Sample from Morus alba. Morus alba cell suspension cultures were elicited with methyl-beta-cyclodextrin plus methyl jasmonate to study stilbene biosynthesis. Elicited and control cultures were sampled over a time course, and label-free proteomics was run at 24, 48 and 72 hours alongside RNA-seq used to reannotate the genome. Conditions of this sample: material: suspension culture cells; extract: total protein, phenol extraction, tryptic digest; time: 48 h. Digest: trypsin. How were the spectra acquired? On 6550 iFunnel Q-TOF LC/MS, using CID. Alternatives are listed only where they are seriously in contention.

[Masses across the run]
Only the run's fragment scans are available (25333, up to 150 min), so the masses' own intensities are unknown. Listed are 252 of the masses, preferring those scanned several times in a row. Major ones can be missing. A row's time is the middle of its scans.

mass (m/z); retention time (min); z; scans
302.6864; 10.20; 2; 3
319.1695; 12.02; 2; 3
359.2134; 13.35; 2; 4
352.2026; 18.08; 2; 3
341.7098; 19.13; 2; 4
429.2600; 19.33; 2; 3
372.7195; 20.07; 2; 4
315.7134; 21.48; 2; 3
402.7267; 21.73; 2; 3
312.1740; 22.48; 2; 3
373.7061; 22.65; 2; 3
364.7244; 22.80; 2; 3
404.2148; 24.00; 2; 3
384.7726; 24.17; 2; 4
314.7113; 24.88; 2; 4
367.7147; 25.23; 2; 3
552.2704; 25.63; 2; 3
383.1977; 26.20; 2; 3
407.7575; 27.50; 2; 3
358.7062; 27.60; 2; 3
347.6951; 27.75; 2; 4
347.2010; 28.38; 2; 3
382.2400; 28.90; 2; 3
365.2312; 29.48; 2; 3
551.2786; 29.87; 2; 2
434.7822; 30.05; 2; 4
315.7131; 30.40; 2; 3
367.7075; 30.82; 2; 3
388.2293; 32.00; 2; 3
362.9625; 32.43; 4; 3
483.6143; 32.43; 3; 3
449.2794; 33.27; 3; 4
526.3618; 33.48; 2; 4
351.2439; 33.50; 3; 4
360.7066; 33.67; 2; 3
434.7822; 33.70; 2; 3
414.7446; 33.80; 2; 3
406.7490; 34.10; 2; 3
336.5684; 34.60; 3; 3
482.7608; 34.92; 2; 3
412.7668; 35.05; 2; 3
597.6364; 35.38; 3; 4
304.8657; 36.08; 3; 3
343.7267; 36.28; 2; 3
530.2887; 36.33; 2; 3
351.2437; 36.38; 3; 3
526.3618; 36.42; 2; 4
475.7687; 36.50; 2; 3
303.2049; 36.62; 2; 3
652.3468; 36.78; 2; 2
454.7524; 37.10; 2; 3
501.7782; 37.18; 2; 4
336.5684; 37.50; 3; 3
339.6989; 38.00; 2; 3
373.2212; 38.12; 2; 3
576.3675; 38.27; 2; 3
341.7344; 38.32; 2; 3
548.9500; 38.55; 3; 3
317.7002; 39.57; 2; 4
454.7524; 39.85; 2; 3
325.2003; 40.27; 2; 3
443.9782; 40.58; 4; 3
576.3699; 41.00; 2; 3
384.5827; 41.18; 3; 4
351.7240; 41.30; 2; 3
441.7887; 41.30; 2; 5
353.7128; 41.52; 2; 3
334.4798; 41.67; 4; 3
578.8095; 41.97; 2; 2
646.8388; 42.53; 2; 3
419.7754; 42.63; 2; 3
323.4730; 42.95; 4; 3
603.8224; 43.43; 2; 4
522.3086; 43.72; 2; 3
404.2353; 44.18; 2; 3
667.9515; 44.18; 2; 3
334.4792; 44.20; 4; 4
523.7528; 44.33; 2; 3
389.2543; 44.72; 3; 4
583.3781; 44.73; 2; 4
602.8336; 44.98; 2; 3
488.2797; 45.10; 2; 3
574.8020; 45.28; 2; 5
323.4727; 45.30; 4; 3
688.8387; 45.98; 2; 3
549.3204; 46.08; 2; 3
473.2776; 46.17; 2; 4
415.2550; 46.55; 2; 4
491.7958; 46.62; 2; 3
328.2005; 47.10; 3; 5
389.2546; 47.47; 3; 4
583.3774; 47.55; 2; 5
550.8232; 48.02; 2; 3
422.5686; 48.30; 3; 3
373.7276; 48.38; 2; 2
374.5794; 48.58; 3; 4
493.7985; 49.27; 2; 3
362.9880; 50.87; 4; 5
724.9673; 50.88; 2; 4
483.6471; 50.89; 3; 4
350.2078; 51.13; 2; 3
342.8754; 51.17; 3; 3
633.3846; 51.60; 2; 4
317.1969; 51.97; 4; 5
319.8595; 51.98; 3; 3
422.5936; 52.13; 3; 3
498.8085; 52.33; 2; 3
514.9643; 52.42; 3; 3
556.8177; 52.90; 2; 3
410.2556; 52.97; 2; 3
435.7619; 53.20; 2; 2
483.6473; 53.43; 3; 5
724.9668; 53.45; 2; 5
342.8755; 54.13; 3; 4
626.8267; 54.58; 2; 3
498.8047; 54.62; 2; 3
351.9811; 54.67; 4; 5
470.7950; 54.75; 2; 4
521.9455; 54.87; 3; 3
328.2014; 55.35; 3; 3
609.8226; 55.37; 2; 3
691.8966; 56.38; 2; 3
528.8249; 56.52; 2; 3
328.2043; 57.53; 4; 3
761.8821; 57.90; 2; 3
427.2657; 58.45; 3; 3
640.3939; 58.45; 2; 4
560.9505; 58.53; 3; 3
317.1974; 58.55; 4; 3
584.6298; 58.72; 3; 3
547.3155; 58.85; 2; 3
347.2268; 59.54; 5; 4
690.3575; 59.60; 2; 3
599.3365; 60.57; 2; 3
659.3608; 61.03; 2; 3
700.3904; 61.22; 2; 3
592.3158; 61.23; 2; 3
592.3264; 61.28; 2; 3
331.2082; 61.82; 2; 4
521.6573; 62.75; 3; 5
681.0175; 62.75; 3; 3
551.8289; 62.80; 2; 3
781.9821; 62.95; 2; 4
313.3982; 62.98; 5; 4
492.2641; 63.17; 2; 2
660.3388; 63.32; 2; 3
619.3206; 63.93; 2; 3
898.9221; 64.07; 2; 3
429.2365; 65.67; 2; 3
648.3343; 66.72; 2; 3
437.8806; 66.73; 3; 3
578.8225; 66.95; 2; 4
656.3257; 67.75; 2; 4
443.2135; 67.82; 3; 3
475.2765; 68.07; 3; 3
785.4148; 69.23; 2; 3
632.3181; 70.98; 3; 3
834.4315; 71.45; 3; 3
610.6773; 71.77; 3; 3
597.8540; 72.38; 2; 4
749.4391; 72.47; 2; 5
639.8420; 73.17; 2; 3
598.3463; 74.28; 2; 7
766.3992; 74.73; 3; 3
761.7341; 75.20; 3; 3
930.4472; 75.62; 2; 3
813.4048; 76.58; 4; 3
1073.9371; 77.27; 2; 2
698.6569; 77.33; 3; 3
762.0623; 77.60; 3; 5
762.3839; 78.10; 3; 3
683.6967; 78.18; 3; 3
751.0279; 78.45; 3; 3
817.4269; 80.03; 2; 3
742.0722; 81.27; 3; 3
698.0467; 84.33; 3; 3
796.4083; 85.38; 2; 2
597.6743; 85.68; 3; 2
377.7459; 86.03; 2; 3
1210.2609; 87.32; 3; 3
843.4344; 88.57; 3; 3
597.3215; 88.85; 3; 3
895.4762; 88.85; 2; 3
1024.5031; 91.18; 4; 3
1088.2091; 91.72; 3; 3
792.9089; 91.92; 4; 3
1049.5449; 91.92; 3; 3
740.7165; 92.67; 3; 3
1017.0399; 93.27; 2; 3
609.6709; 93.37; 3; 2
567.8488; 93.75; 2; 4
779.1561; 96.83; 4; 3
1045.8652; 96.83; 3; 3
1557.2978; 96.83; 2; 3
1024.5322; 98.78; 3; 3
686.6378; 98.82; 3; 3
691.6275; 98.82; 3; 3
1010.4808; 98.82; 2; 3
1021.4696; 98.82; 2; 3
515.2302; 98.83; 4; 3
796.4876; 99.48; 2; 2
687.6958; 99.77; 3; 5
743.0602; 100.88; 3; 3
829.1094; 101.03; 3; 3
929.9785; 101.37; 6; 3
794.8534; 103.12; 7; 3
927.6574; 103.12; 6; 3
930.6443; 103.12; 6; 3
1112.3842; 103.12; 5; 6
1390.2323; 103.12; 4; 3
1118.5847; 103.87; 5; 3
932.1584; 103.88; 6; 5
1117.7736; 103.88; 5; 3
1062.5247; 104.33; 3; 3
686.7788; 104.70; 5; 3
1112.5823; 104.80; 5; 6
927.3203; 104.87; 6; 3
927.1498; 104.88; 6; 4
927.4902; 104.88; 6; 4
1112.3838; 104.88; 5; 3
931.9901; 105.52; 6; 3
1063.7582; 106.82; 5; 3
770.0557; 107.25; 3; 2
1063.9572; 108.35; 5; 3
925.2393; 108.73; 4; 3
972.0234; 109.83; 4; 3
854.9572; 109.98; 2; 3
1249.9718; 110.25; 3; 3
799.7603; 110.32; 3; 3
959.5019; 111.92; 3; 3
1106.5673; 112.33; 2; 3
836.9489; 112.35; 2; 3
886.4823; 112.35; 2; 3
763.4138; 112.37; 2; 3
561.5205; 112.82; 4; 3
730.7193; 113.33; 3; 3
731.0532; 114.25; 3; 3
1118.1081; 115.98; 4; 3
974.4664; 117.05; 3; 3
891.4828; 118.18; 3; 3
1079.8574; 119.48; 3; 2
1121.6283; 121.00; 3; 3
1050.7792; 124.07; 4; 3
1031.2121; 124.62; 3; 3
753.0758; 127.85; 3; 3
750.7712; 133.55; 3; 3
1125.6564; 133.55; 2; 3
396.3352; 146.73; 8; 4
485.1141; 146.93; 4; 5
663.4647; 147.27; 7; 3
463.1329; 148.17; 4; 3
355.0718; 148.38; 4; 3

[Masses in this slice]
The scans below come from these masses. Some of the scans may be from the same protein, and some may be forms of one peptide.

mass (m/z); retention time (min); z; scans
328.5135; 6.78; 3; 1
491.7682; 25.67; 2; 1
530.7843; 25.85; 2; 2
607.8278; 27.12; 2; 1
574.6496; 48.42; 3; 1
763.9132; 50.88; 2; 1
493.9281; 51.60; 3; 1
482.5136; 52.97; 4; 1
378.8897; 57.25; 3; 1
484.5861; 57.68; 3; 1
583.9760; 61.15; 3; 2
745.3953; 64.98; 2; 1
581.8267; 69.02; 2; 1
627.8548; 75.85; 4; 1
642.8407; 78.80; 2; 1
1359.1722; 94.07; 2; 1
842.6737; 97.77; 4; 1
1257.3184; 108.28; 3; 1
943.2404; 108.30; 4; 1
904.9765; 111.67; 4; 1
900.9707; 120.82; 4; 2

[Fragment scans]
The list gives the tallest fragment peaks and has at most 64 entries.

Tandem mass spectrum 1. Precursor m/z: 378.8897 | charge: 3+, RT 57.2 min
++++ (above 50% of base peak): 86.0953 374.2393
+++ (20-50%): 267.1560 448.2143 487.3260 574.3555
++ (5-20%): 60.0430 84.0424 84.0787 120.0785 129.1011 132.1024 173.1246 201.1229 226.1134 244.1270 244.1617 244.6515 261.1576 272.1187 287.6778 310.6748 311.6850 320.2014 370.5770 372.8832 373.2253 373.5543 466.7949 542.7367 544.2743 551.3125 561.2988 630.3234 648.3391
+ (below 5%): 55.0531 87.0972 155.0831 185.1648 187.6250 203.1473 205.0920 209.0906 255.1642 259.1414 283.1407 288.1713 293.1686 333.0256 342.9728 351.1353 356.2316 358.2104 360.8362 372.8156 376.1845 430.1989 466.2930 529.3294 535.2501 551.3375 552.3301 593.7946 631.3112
Matches:
* GKDFLSIINK	0.99
Fragment matches: 60.0430 immonium S, 86.0953 immonium L/I, 87.0972 immonium L/I isotope, 120.0785 immonium F, 129.1011 y1-H2O, 187.6250 y3(2+), 201.1229 int(LS), 244.1270 y2-NH3, 244.1617 y4(2+), 261.1576 y2, 283.1407 b3-H2O, 287.6778 y5(2+), 356.2316 y3-H2O, 372.8832 precursor-H2O(3+), 374.2393 y3, 376.1845 int(DFL), 448.2143 b4, 487.3260 y4, 544.2743 b5-NH3, 561.2988 b5, 574.3555 y5, 630.3234 b6-H2O, 631.3112 b6-NH3, 648.3391 b6

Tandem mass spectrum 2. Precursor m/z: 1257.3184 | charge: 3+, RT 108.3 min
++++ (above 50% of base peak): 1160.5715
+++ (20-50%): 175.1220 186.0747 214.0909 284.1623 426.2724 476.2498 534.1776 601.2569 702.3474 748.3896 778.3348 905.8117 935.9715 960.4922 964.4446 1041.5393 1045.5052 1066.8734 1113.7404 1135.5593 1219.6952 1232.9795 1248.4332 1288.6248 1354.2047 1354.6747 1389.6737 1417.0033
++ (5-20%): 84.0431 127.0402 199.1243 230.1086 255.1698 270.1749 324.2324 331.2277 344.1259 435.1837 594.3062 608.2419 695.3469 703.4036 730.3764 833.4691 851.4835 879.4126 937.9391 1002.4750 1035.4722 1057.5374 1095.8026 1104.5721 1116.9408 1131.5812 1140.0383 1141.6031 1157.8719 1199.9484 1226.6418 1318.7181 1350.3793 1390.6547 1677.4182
Matches:
* VVTIDGYTDVAPNNGLQLLQAVVTQPVSVGIC[+57.0215]GSER	0.90
Fragment matches: 84.0431 immonium E-H2O, 175.1220 y1, 284.1623 int(PVS), 426.2724 int(LLQA), 608.2419 y5, 695.3469 y13(2+), 730.3764 b7-H2O, 748.3896 b7, 964.4446 b9, 1045.5052 b10-H2O, 1160.5715 y11, 1288.6248 y12, 1318.7181 y25(2+), 1354.2047 y26(2+), 1389.6737 y13

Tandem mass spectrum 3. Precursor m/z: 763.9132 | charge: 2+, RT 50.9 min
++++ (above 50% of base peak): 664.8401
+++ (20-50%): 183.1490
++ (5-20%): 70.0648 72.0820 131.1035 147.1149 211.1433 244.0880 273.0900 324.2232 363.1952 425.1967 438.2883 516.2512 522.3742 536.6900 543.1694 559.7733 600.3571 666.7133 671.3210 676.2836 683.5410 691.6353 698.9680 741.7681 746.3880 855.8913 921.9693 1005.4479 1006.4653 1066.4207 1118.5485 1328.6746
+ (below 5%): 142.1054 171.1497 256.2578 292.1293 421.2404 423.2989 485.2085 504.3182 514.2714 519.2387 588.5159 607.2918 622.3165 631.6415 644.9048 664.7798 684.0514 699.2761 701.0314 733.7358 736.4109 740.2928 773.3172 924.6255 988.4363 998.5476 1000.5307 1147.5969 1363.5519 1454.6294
Matches:
* VVPILNENDAVSTR	0.90
Fragment matches: 70.0648 immonium P, 72.0820 immonium V, 171.1497 a2, 363.1952 y3, 522.3742 b5, 559.7733 y10(2+), 664.8401 y12(2+), 988.4363 y9-NH3, 1005.4479 y9, 1118.5485 y10, 1147.5969 b11-NH3, 1328.6746 y12

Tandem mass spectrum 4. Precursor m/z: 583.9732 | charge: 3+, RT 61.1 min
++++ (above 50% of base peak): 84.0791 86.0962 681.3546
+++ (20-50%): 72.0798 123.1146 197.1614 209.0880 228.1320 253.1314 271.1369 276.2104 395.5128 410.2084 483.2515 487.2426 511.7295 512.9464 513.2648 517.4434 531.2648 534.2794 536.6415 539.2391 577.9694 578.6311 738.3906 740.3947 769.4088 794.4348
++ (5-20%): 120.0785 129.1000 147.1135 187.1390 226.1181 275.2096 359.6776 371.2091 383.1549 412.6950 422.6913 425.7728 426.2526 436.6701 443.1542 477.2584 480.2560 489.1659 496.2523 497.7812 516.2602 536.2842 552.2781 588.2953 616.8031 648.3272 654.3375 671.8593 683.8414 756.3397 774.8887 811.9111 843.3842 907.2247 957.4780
Matches:
* [+27.9949]-NKLEGDASLLFGSDKK	0.85
Fragment matches: 84.0791 immonium K-NH3, 86.0962 immonium L/I, 120.0785 immonium F, 129.1000 y1-H2O, 147.1135 y1, 253.1314 b2-H2O, 271.1369 b2, 275.2096 y2, 477.2584 y4, 497.7812 y9(2+), 513.2648 b4, 534.2794 y5, 552.2781 b5-H2O, 577.9694 precursor-H2O(3+), 681.3546 y6, 683.8414 y13(2+), 740.3947 y14(2+), 756.3397 b7, 794.4348 y7, 843.3842 b8

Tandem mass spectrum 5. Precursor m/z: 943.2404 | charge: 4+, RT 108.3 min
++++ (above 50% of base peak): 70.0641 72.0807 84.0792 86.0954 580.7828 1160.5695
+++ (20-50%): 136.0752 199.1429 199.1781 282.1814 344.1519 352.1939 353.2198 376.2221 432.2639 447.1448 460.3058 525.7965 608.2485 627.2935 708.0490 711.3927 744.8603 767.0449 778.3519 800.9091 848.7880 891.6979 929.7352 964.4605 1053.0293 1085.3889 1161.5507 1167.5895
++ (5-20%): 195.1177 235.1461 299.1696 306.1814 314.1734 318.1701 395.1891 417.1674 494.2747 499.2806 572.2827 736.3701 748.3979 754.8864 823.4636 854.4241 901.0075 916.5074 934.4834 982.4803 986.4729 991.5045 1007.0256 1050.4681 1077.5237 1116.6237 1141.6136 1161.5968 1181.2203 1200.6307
Same neutral mass as scan 2, at another charge and at about the same time. Recurring here: scan 2's b7, b9, y5 and y11.
Matches:
* VVTIDGYTDVAPNNGLQLLQAVVTQPVSVGIC[+57.0215]GSER	0.60
Fragment matches: 70.0641 immonium P, 72.0807 immonium V, 86.0954 immonium L/I, 136.0752 immonium Y, 199.1429 b2, 282.1814 b3-H2O, 299.1696 int(GLQ), 572.2827 y11-NH3(2+), 580.7828 y11(2+), 608.2485 y5, 736.3701 y14-NH3(2+), 748.3979 b7, 778.3519 y7, 964.4605 b9, 1007.0256 y19(2+), 1160.5695 y11

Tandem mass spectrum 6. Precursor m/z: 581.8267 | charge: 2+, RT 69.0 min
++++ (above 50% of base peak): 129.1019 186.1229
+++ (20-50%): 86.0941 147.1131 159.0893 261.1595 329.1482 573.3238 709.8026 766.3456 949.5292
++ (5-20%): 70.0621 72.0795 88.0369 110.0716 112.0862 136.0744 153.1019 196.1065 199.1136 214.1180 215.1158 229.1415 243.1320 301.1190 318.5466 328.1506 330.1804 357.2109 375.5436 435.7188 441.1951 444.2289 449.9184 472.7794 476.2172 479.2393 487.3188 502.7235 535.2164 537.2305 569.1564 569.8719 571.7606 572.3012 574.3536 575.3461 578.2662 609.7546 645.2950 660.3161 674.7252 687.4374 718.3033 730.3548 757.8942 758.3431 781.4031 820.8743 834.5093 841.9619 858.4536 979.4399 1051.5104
Compared with scan 1, the neutral mass is about 27.99 Da heavier. The peaks in common include that scan's y2, y4 and y5. Moved by the same mass: scan 1's b4 to 476.2172.
Matches:
* [+27.9949]-GKDFLSIINK	0.85
Fragment matches: 86.0941 immonium L/I, 129.1019 y1-H2O, 147.1131 y1, 186.1229 a2, 196.1065 b2-H2O, 214.1180 b2, 261.1595 y2, 329.1482 b3, 357.2109 y3-NH3, 476.2172 b4, 487.3188 y4, 573.3238 precursor-NH3(2+), 574.3536 y5, 687.4374 y6, 834.5093 y7, 949.5292 y8

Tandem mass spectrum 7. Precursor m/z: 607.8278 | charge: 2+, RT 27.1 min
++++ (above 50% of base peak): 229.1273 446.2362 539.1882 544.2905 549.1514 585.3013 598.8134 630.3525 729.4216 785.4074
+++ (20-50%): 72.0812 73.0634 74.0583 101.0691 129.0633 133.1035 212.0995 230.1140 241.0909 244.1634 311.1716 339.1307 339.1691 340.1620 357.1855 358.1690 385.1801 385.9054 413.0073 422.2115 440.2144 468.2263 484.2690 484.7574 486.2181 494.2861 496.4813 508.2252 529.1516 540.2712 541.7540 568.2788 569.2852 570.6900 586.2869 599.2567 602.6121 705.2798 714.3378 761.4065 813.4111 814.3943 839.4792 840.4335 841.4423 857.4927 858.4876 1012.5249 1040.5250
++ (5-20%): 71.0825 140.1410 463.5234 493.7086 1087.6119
Matches:
* GATQQVEVQVR	0.99
Fragment matches: 72.0812 immonium V, 74.0583 immonium T, 101.0691 a2, 129.0633 b2, 212.0995 b3-H2O, 230.1140 b3, 340.1620 b4-H2O, 358.1690 b4, 468.2263 b5-H2O, 484.2690 y8-H2O(2+), 484.7574 y8-NH3(2+), 568.2788 b6-NH3, 585.3013 b6, 598.8134 precursor-H2O(2+), 630.3525 y5, 714.3378 b7, 729.4216 y6, 785.4074 a8, 813.4111 b8, 839.4792 y7-H2O, 857.4927 y7, 1040.5250 b10

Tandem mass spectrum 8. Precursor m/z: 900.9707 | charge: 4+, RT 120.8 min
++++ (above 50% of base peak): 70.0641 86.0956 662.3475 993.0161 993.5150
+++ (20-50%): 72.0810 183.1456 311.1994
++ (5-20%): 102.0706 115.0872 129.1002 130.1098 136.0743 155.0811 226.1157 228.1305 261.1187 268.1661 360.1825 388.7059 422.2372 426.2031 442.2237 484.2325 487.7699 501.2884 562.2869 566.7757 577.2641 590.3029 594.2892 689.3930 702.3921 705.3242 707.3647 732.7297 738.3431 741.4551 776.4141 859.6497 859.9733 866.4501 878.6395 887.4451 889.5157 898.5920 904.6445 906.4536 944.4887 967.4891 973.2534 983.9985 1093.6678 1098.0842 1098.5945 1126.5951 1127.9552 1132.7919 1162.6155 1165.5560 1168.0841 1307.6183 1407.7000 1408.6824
Matches:
* VNDLFLNYADLAGPIPPQVGDLPYLETLMFHK	0.90
Fragment matches: 70.0641 immonium P, 72.0810 immonium V, 86.0956 immonium L/I, 136.0743 immonium Y, 155.0811 int(GP), 268.1661 int(GPI), 422.2372 int(PPQV), 562.2869 y4, 594.2892 int(PPQVGD), 662.3475 y17(3+), 776.4141 y6, 887.4451 y7-H2O, 944.4887 y16(2+), 993.0161 y17(2+), 993.5150 y17(2+) isotope, 1098.0842 y19(2+), 1098.5945 y19(2+) isotope, 1126.5951 y20(2+), 1165.5560 b10

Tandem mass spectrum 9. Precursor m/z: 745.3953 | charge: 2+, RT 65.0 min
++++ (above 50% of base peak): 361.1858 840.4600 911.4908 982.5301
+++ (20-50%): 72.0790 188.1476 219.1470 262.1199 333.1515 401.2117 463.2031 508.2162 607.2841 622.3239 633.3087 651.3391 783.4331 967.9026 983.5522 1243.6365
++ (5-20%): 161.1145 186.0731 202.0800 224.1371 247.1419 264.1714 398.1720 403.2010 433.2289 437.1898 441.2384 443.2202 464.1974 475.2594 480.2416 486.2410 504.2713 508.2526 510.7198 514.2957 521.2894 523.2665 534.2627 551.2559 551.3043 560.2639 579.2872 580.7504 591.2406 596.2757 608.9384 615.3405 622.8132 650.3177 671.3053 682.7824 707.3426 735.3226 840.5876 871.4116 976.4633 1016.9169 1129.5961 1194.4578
Matches:
* VFNFAAGPATLPER	0.99
Fragment matches: 72.0790 immonium V, 219.1470 a2, 247.1419 b2, 333.1515 int(NFA), 361.1858 b3, 401.2117 y3, 508.2526 b4, 514.2957 y4, 579.2872 b5, 615.3405 y5, 622.3239 y12(2+), 633.3087 b6-NH3, 650.3177 b6, 707.3426 b7, 783.4331 y7, 840.4600 y8, 911.4908 y9, 982.5301 y10, 1129.5961 y11, 1243.6365 y12

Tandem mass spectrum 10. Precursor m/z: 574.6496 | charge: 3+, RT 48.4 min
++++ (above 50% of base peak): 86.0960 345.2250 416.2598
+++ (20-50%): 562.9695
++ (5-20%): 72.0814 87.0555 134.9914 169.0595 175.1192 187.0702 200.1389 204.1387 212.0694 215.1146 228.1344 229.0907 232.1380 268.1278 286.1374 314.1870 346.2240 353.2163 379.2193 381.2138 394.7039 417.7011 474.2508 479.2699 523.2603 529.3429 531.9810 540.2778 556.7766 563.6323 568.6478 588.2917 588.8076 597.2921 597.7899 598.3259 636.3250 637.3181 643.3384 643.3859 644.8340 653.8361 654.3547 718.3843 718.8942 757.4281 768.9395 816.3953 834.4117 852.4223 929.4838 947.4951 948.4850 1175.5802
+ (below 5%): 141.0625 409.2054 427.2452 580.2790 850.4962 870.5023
Matches: none found

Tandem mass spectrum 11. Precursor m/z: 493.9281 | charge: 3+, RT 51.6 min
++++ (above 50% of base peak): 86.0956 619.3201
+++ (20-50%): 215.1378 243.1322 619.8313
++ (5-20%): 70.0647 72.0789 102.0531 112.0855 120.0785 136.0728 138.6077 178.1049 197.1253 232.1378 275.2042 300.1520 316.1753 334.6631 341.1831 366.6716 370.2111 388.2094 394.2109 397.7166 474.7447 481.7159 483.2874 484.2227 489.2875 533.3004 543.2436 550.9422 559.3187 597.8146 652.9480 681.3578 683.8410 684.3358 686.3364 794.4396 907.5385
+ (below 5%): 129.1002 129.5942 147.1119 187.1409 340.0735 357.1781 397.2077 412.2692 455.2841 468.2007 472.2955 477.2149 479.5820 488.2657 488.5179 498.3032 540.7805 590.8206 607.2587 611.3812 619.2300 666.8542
Compared with scan 4, this peptide measures about 270.14 Da lighter. Shared peaks include scan 4's y1, y2, y6, y7 and y13(2+). Shifted by that mass: that scan's b4 to 243.1322 (b2 here).
Matches:
* LEGDASLLFGSDKK	0.99
Fragment matches: 86.0956 immonium L/I, 102.0531 immonium E, 120.0785 immonium F, 129.1002 y1-H2O, 129.5942 y2-NH3(2+), 147.1119 y1, 215.1378 a2, 243.1322 b2, 275.2042 y2, 300.1520 b3, 341.1831 y6(2+), 394.2109 y11(3+), 397.7166 y7(2+), 468.2007 b5-H2O, 533.3004 y10(2+), 590.8206 y11(2+), 619.3201 y12(2+), 681.3578 y6, 683.8410 y13(2+), 686.3364 b7, 794.4396 y7, 907.5385 y8

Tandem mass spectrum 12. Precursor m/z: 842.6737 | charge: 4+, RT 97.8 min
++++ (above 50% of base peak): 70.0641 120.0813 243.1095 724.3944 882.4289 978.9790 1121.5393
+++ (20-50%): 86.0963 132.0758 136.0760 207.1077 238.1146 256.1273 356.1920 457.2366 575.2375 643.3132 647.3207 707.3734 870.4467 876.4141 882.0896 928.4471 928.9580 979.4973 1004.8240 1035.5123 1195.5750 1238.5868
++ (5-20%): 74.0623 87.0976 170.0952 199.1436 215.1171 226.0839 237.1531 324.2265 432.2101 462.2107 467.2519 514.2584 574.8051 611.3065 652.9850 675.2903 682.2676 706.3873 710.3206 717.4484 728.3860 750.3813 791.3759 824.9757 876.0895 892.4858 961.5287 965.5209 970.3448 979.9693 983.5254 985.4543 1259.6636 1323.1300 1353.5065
Matches:
* NQLTGPIPASFGDLTGDNFYLYLSHNQLSGK	0.90
Fragment matches: 70.0641 immonium P, 86.0963 immonium L/I, 120.0813 immonium F, 136.0760 immonium Y, 215.1171 a2, 226.0839 b2-NH3, 243.1095 b2, 256.1273 int(TGP), 356.1920 b3, 457.2366 b4, 514.2584 b5, 611.3065 b6, 652.9850 y17(3+), 706.3873 b7-H2O, 707.3734 b7-NH3, 724.3944 b7, 870.4467 y8, 882.0896 y24(3+), 882.4289 y24(3+) isotope, 892.4858 b9, 928.4471 y16(2+), 965.5209 y9-H2O, 978.9790 y17(2+), 983.5254 y9, 1004.8240 y28(3+), 1035.5123 y18(2+), 1121.5393 y20(2+), 1238.5868 y22(2+), 1259.6636 y11

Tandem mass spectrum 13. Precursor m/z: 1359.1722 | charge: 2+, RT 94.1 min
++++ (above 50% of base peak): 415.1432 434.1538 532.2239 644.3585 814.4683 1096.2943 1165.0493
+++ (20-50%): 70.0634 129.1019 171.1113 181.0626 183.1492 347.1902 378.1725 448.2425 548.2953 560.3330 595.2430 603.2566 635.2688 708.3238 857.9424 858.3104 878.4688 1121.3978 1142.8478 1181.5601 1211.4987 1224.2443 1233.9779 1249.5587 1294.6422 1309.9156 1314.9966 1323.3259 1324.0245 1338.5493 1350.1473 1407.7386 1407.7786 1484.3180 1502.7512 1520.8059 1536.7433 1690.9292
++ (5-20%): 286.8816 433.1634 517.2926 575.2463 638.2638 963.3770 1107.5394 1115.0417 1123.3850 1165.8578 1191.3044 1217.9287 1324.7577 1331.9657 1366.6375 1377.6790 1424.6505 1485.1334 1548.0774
Matches:
* [+42.0106]-STSELAC[+57.0215]TYAALILHDDGIPITADK	0.90
Fragment matches: 70.0634 immonium P, 129.1019 y1-H2O, 644.3585 y6, 814.4683 y8, 1181.5601 y11, 1294.6422 y12, 1350.1473 precursor-H2O(2+), 1407.7386 y13, 1520.8059 y14, 1536.7433 b14

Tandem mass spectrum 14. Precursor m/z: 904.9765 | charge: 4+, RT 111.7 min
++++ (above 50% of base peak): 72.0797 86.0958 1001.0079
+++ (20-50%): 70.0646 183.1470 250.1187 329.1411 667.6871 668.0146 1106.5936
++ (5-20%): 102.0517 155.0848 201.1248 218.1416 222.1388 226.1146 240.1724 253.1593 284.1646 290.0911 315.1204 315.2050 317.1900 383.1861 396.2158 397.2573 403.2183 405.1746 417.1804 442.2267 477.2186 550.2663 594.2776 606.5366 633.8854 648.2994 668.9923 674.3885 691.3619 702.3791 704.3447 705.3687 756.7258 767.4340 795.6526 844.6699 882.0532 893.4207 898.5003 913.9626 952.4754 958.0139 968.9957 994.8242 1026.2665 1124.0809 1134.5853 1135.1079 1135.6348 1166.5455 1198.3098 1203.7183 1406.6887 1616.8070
Matches:
* VNDLFLNYADLAGPIPPQVGDLPYLETLM[+15.9949]FHK	0.90
Fragment matches: 70.0646 immonium P, 72.0797 immonium V, 86.0958 immonium L/I, 329.1411 b3, 442.2267 b4, 674.3885 a6, 691.3619 y5, 702.3791 b6, 705.3687 y18(3+), 756.7258 y20(3+), 952.4754 y16(2+), 1001.0079 y17(2+), 1134.5853 y20(2+), 1406.6887 b13

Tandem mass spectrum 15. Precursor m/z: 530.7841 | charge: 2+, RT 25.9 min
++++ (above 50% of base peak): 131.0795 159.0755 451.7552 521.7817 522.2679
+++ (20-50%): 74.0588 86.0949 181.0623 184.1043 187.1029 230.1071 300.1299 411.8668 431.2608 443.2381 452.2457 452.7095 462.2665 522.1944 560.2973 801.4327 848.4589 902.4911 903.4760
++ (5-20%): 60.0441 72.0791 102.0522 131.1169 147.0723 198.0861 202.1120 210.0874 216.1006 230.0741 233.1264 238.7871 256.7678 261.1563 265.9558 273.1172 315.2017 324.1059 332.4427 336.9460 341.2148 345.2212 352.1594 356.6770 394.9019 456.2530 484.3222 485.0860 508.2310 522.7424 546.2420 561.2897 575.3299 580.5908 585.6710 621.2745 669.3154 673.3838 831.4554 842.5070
Matches:
* SATGAIEGINK	0.98
Fragment matches: 60.0441 a1, 74.0588 immonium T, 86.0949 immonium L/I, 131.0795 a2, 159.0755 b2, 261.1563 y2, 431.2608 y4, 443.2381 y9-NH3(2+), 451.7552 y9(2+), 521.7817 precursor-H2O(2+), 522.2679 precursor-NH3(2+), 560.2973 y5, 669.3154 b8-H2O, 673.3838 y6, 801.4327 y8, 902.4911 y9

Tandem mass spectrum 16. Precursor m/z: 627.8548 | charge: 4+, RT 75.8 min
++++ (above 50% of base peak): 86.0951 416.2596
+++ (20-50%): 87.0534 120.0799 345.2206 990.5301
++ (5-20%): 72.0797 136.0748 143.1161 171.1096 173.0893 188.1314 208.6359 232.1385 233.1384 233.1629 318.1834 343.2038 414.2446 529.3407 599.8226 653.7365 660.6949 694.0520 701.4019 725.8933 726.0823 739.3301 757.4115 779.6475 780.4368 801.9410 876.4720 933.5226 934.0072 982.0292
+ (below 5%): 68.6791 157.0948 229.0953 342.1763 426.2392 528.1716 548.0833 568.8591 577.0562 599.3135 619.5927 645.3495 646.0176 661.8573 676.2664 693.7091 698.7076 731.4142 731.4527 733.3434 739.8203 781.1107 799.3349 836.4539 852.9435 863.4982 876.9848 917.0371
Matches:
* GLFIID[+14.0157]KEGVIQHSTVNNLAIGR	0.20
* GLFIIDKE[+14.0157]GVIQHSTVNNLAIGR	0.10
* GLFIIDK[+14.0157]EGVIQHSTVNNLAIGR	0.05
Fragment matches (first sequence): 72.0797 immonium V, 86.0951 immonium L/I, 87.0534 immonium N, 120.0799 immonium F, 143.1161 a2, 157.0948 int(GV), 171.1096 b2, 208.6359 y4(2+), 232.1385 y2, 318.1834 b3, 342.1763 int(NNL), 345.2206 y3, 416.2596 y4, 529.3407 y5, 660.6949 b18(3+), 876.4720 b16(2+), 933.5226 b17(2+), 982.0292 b18-NH3(2+), 990.5301 b18(2+)

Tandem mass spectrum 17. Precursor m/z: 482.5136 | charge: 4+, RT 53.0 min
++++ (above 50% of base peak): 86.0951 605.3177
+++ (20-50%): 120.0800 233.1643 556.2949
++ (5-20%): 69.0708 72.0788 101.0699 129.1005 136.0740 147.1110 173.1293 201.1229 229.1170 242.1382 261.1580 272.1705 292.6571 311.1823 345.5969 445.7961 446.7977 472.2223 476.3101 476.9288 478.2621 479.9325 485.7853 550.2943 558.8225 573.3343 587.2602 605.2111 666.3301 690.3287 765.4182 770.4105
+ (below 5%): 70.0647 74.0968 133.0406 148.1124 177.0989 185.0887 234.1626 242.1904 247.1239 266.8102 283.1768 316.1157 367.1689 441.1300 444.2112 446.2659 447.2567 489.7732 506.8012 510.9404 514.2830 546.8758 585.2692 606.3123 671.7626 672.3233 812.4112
Matches:
* IFGATHAINALKEDAVEK	0.90
Fragment matches: 72.0788 immonium V, 86.0951 immonium L/I, 120.0800 immonium F, 129.1005 y1-H2O, 147.1110 y1, 148.1124 y1 isotope, 201.1229 int(VE-CO), 229.1170 int(VE), 233.1643 a2, 261.1580 b2, 316.1157 int(EDA), 367.1689 int(GATH), 444.2112 int(KEDA), 446.2659 y4, 478.2621 precursor-NH3(4+), 479.9325 y13(3+), 550.2943 y10-NH3(2+), 556.2949 y16(3+), 605.3177 y17(3+), 672.3233 y6-H2O, 690.3287 y6

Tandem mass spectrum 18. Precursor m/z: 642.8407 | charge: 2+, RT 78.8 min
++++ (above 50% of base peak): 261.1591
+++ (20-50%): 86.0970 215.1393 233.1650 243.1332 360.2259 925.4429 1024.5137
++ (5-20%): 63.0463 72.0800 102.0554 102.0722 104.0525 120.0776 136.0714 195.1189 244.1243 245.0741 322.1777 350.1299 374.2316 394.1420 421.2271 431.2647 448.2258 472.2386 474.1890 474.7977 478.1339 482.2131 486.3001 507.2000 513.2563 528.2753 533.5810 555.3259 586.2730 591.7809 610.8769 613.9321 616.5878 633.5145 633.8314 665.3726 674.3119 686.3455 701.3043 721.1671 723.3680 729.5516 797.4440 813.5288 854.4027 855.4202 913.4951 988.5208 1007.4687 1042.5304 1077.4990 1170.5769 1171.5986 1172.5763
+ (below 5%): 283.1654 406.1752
Matches:
* LFVAMFDSLNK	0.99
Fragment matches: 72.0800 immonium V, 86.0970 immonium L/I, 104.0525 immonium M, 233.1650 a2, 261.1591 b2, 360.2259 b3, 394.1420 int(MFD), 431.2647 b4, 633.8314 precursor-H2O(2+), 723.3680 y6, 854.4027 y7, 925.4429 y8, 1024.5137 b9

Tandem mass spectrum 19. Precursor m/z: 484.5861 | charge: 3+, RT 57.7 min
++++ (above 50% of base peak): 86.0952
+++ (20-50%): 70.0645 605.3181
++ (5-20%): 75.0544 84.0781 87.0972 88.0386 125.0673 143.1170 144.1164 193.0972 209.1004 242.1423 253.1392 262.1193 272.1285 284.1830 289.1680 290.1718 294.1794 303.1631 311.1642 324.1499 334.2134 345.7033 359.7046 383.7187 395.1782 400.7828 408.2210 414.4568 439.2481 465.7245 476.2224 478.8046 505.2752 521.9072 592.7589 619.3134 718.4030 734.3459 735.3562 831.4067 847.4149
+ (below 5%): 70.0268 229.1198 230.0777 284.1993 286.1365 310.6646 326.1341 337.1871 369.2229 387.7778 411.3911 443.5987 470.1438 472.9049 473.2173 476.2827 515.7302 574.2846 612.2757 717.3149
Matches:
* WHAPLIDNPNFK	0.99
Fragment matches: 70.0645 immonium P, 86.0952 immonium L/I, 87.0972 immonium L/I isotope, 88.0386 immonium D, 209.1004 int(HA), 229.1198 int(ID), 230.0777 int(DN), 253.1392 y4(2+), 262.1193 int(NF), 294.1794 y2, 303.1631 b5(2+), 324.1499 b2, 359.7046 b6(2+), 395.1782 b3, 408.2210 y3, 465.7245 b8-NH3(2+), 505.2752 y4, 605.3181 b5, 619.3134 y5, 717.3149 y6-NH3, 718.4030 b6, 734.3459 y6, 847.4149 y7

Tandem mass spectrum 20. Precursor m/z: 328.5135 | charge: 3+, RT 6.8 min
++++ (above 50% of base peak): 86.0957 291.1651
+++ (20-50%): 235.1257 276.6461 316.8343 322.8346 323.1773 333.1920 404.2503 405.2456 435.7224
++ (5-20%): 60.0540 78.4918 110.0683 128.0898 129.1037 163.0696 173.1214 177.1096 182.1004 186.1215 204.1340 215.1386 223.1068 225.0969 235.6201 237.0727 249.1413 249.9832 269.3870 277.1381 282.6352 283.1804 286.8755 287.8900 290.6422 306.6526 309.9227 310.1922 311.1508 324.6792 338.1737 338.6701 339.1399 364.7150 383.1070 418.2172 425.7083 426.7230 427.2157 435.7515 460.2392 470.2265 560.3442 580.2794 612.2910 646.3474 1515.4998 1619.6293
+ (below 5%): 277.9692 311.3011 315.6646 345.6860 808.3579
Matches:
* LSHNQLSGK	0.95
Fragment matches: 86.0957 immonium L/I, 110.0683 immonium H, 186.1215 y2-H2O, 204.1340 y2, 225.0969 int(SH), 290.6422 b5(2+), 291.1651 y3, 322.8346 precursor-NH3(3+), 338.6701 b6-NH3(2+), 339.1399 int(SHN), 404.2503 y4, 426.7230 y8-H2O(2+), 435.7224 y8(2+), 580.2794 b5, 646.3474 y6

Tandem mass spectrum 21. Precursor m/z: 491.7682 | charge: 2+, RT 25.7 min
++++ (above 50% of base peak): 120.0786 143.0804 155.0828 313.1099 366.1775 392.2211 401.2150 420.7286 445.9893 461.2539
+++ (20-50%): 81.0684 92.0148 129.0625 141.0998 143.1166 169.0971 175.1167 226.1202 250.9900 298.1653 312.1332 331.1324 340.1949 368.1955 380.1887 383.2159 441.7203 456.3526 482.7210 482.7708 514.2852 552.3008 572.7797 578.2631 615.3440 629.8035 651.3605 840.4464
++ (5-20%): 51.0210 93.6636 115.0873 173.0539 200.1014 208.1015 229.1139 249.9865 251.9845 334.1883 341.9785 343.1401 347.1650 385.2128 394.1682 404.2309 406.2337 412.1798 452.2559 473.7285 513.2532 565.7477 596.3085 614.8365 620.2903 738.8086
Relative to scan 9, the neutral mass is about 507.25 Da lighter. Recurring here: that scan's y3, y4, y5 and y8.
Matches:
* AAGPATLPER	0.95
Fragment matches: 115.0873 a2, 143.0804 b2, 175.1167 y1, 200.1014 b3, 340.1949 a5, 368.1955 b5, 383.2159 y7-H2O(2+), 392.2211 y7(2+), 401.2150 y3, 420.7286 y8(2+), 482.7708 precursor-H2O(2+), 514.2852 y4, 615.3440 y5, 840.4464 y8

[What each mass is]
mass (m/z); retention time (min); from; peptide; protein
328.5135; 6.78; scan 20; LSHNQLSGK; Polygalacturonase inhibitor (W9SWB8)
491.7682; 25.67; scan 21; AAGPATLPER; Phosphoserine aminotransferase (W9SMR2)
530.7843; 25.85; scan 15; SATGAIEGINK; Oryzain alpha chain (W9SBZ5)
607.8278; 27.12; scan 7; GATQQVEVQVR; aspartate--tRNA ligase (W9R9R3)
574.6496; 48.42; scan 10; unknown; -
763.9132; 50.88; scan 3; VVPILNENDAVSTR; Delta-1-pyrroline-5-carboxylate synthase (W9RZG1)
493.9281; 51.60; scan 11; LEGDASLLFGSDKK; Polygalacturonase inhibitor (W9SWB8)
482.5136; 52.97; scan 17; IFGATHAINALKEDAVEK; Succinate-semialdehyde dehydrogenase (Acetylating) (W9RCD5)
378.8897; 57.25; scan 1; GKDFLSIINK; Phosphoserine aminotransferase (W9SMR2)
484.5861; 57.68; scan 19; WHAPLIDNPNFK; Calnexin homolog (W9S9M2)
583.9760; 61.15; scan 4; [+27.9949]-NKLEGDASLLFGSDKK; Polygalacturonase inhibitor (W9SWB8)
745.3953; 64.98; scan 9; VFNFAAGPATLPER; Phosphoserine aminotransferase (W9SMR2)
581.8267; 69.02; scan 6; [+27.9949]-GKDFLSIINK; Phosphoserine aminotransferase (W9SMR2)
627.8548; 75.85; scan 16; GLFIID[+14.0157]KEGVIQHSTVNNLAIGR (only a guess); thioredoxin-dependent peroxiredoxin (W9S0A5), if the peptide is right
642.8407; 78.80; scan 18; LFVAMFDSLNK; aspartate--tRNA ligase (W9R9R3)
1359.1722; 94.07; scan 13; [+42.0106]-STSELAC[+57.0215]TYAALILHDDGIPITADK; 60S acidic ribosomal protein P1-1 (W9RA28)
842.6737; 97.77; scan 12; NQLTGPIPASFGDLTGDNFYLYLSHNQLSGK; Polygalacturonase inhibitor (W9SWB8)
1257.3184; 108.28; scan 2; VVTIDGYTDVAPNNGLQLLQAVVTQPVSVGIC[+57.0215]GSER; Oryzain alpha chain (W9SBZ5)
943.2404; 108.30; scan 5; VVTIDGYTDVAPNNGLQLLQAVVTQPVSVGIC[+57.0215]GSER (uncertain); Oryzain alpha chain (W9SBZ5), if the peptide is right
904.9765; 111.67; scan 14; VNDLFLNYADLAGPIPPQVGDLPYLETLM[+15.9949]FHK; Polygalacturonase inhibitor (W9SWB8)
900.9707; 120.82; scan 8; VNDLFLNYADLAGPIPPQVGDLPYLETLMFHK; Polygalacturonase inhibitor (W9SWB8)

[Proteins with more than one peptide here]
- Scans 1, 6, 9 and 21: 3 peptides of Phosphoserine aminotransferase (L484_026578, W9SMR2, Morus notabilis). These scans cover residues 65-78 and 104-113 of its 422 residues.
- Scans 2 and 15: 2 peptides of Oryzain alpha chain (L484_021896, W9SBZ5, Morus notabilis). These scans cover residues 143-153 and 220-255 of its 517 residues. Scan 5 may belong here too.
- Scans 4, 8, 11, 12, 14 and 20: 5 peptides of Polygalacturonase inhibitor (L484_028061, W9SWB8, Morus notabilis). These scans cover residues 72-103, 177-207 and 225-240 of its 332 residues.
- Scans 7 and 18: 2 peptides of aspartate--tRNA ligase (L484_014913, W9R9R3, Morus notabilis). These scans cover residues 165-175 and 349-359 of its 541 residues.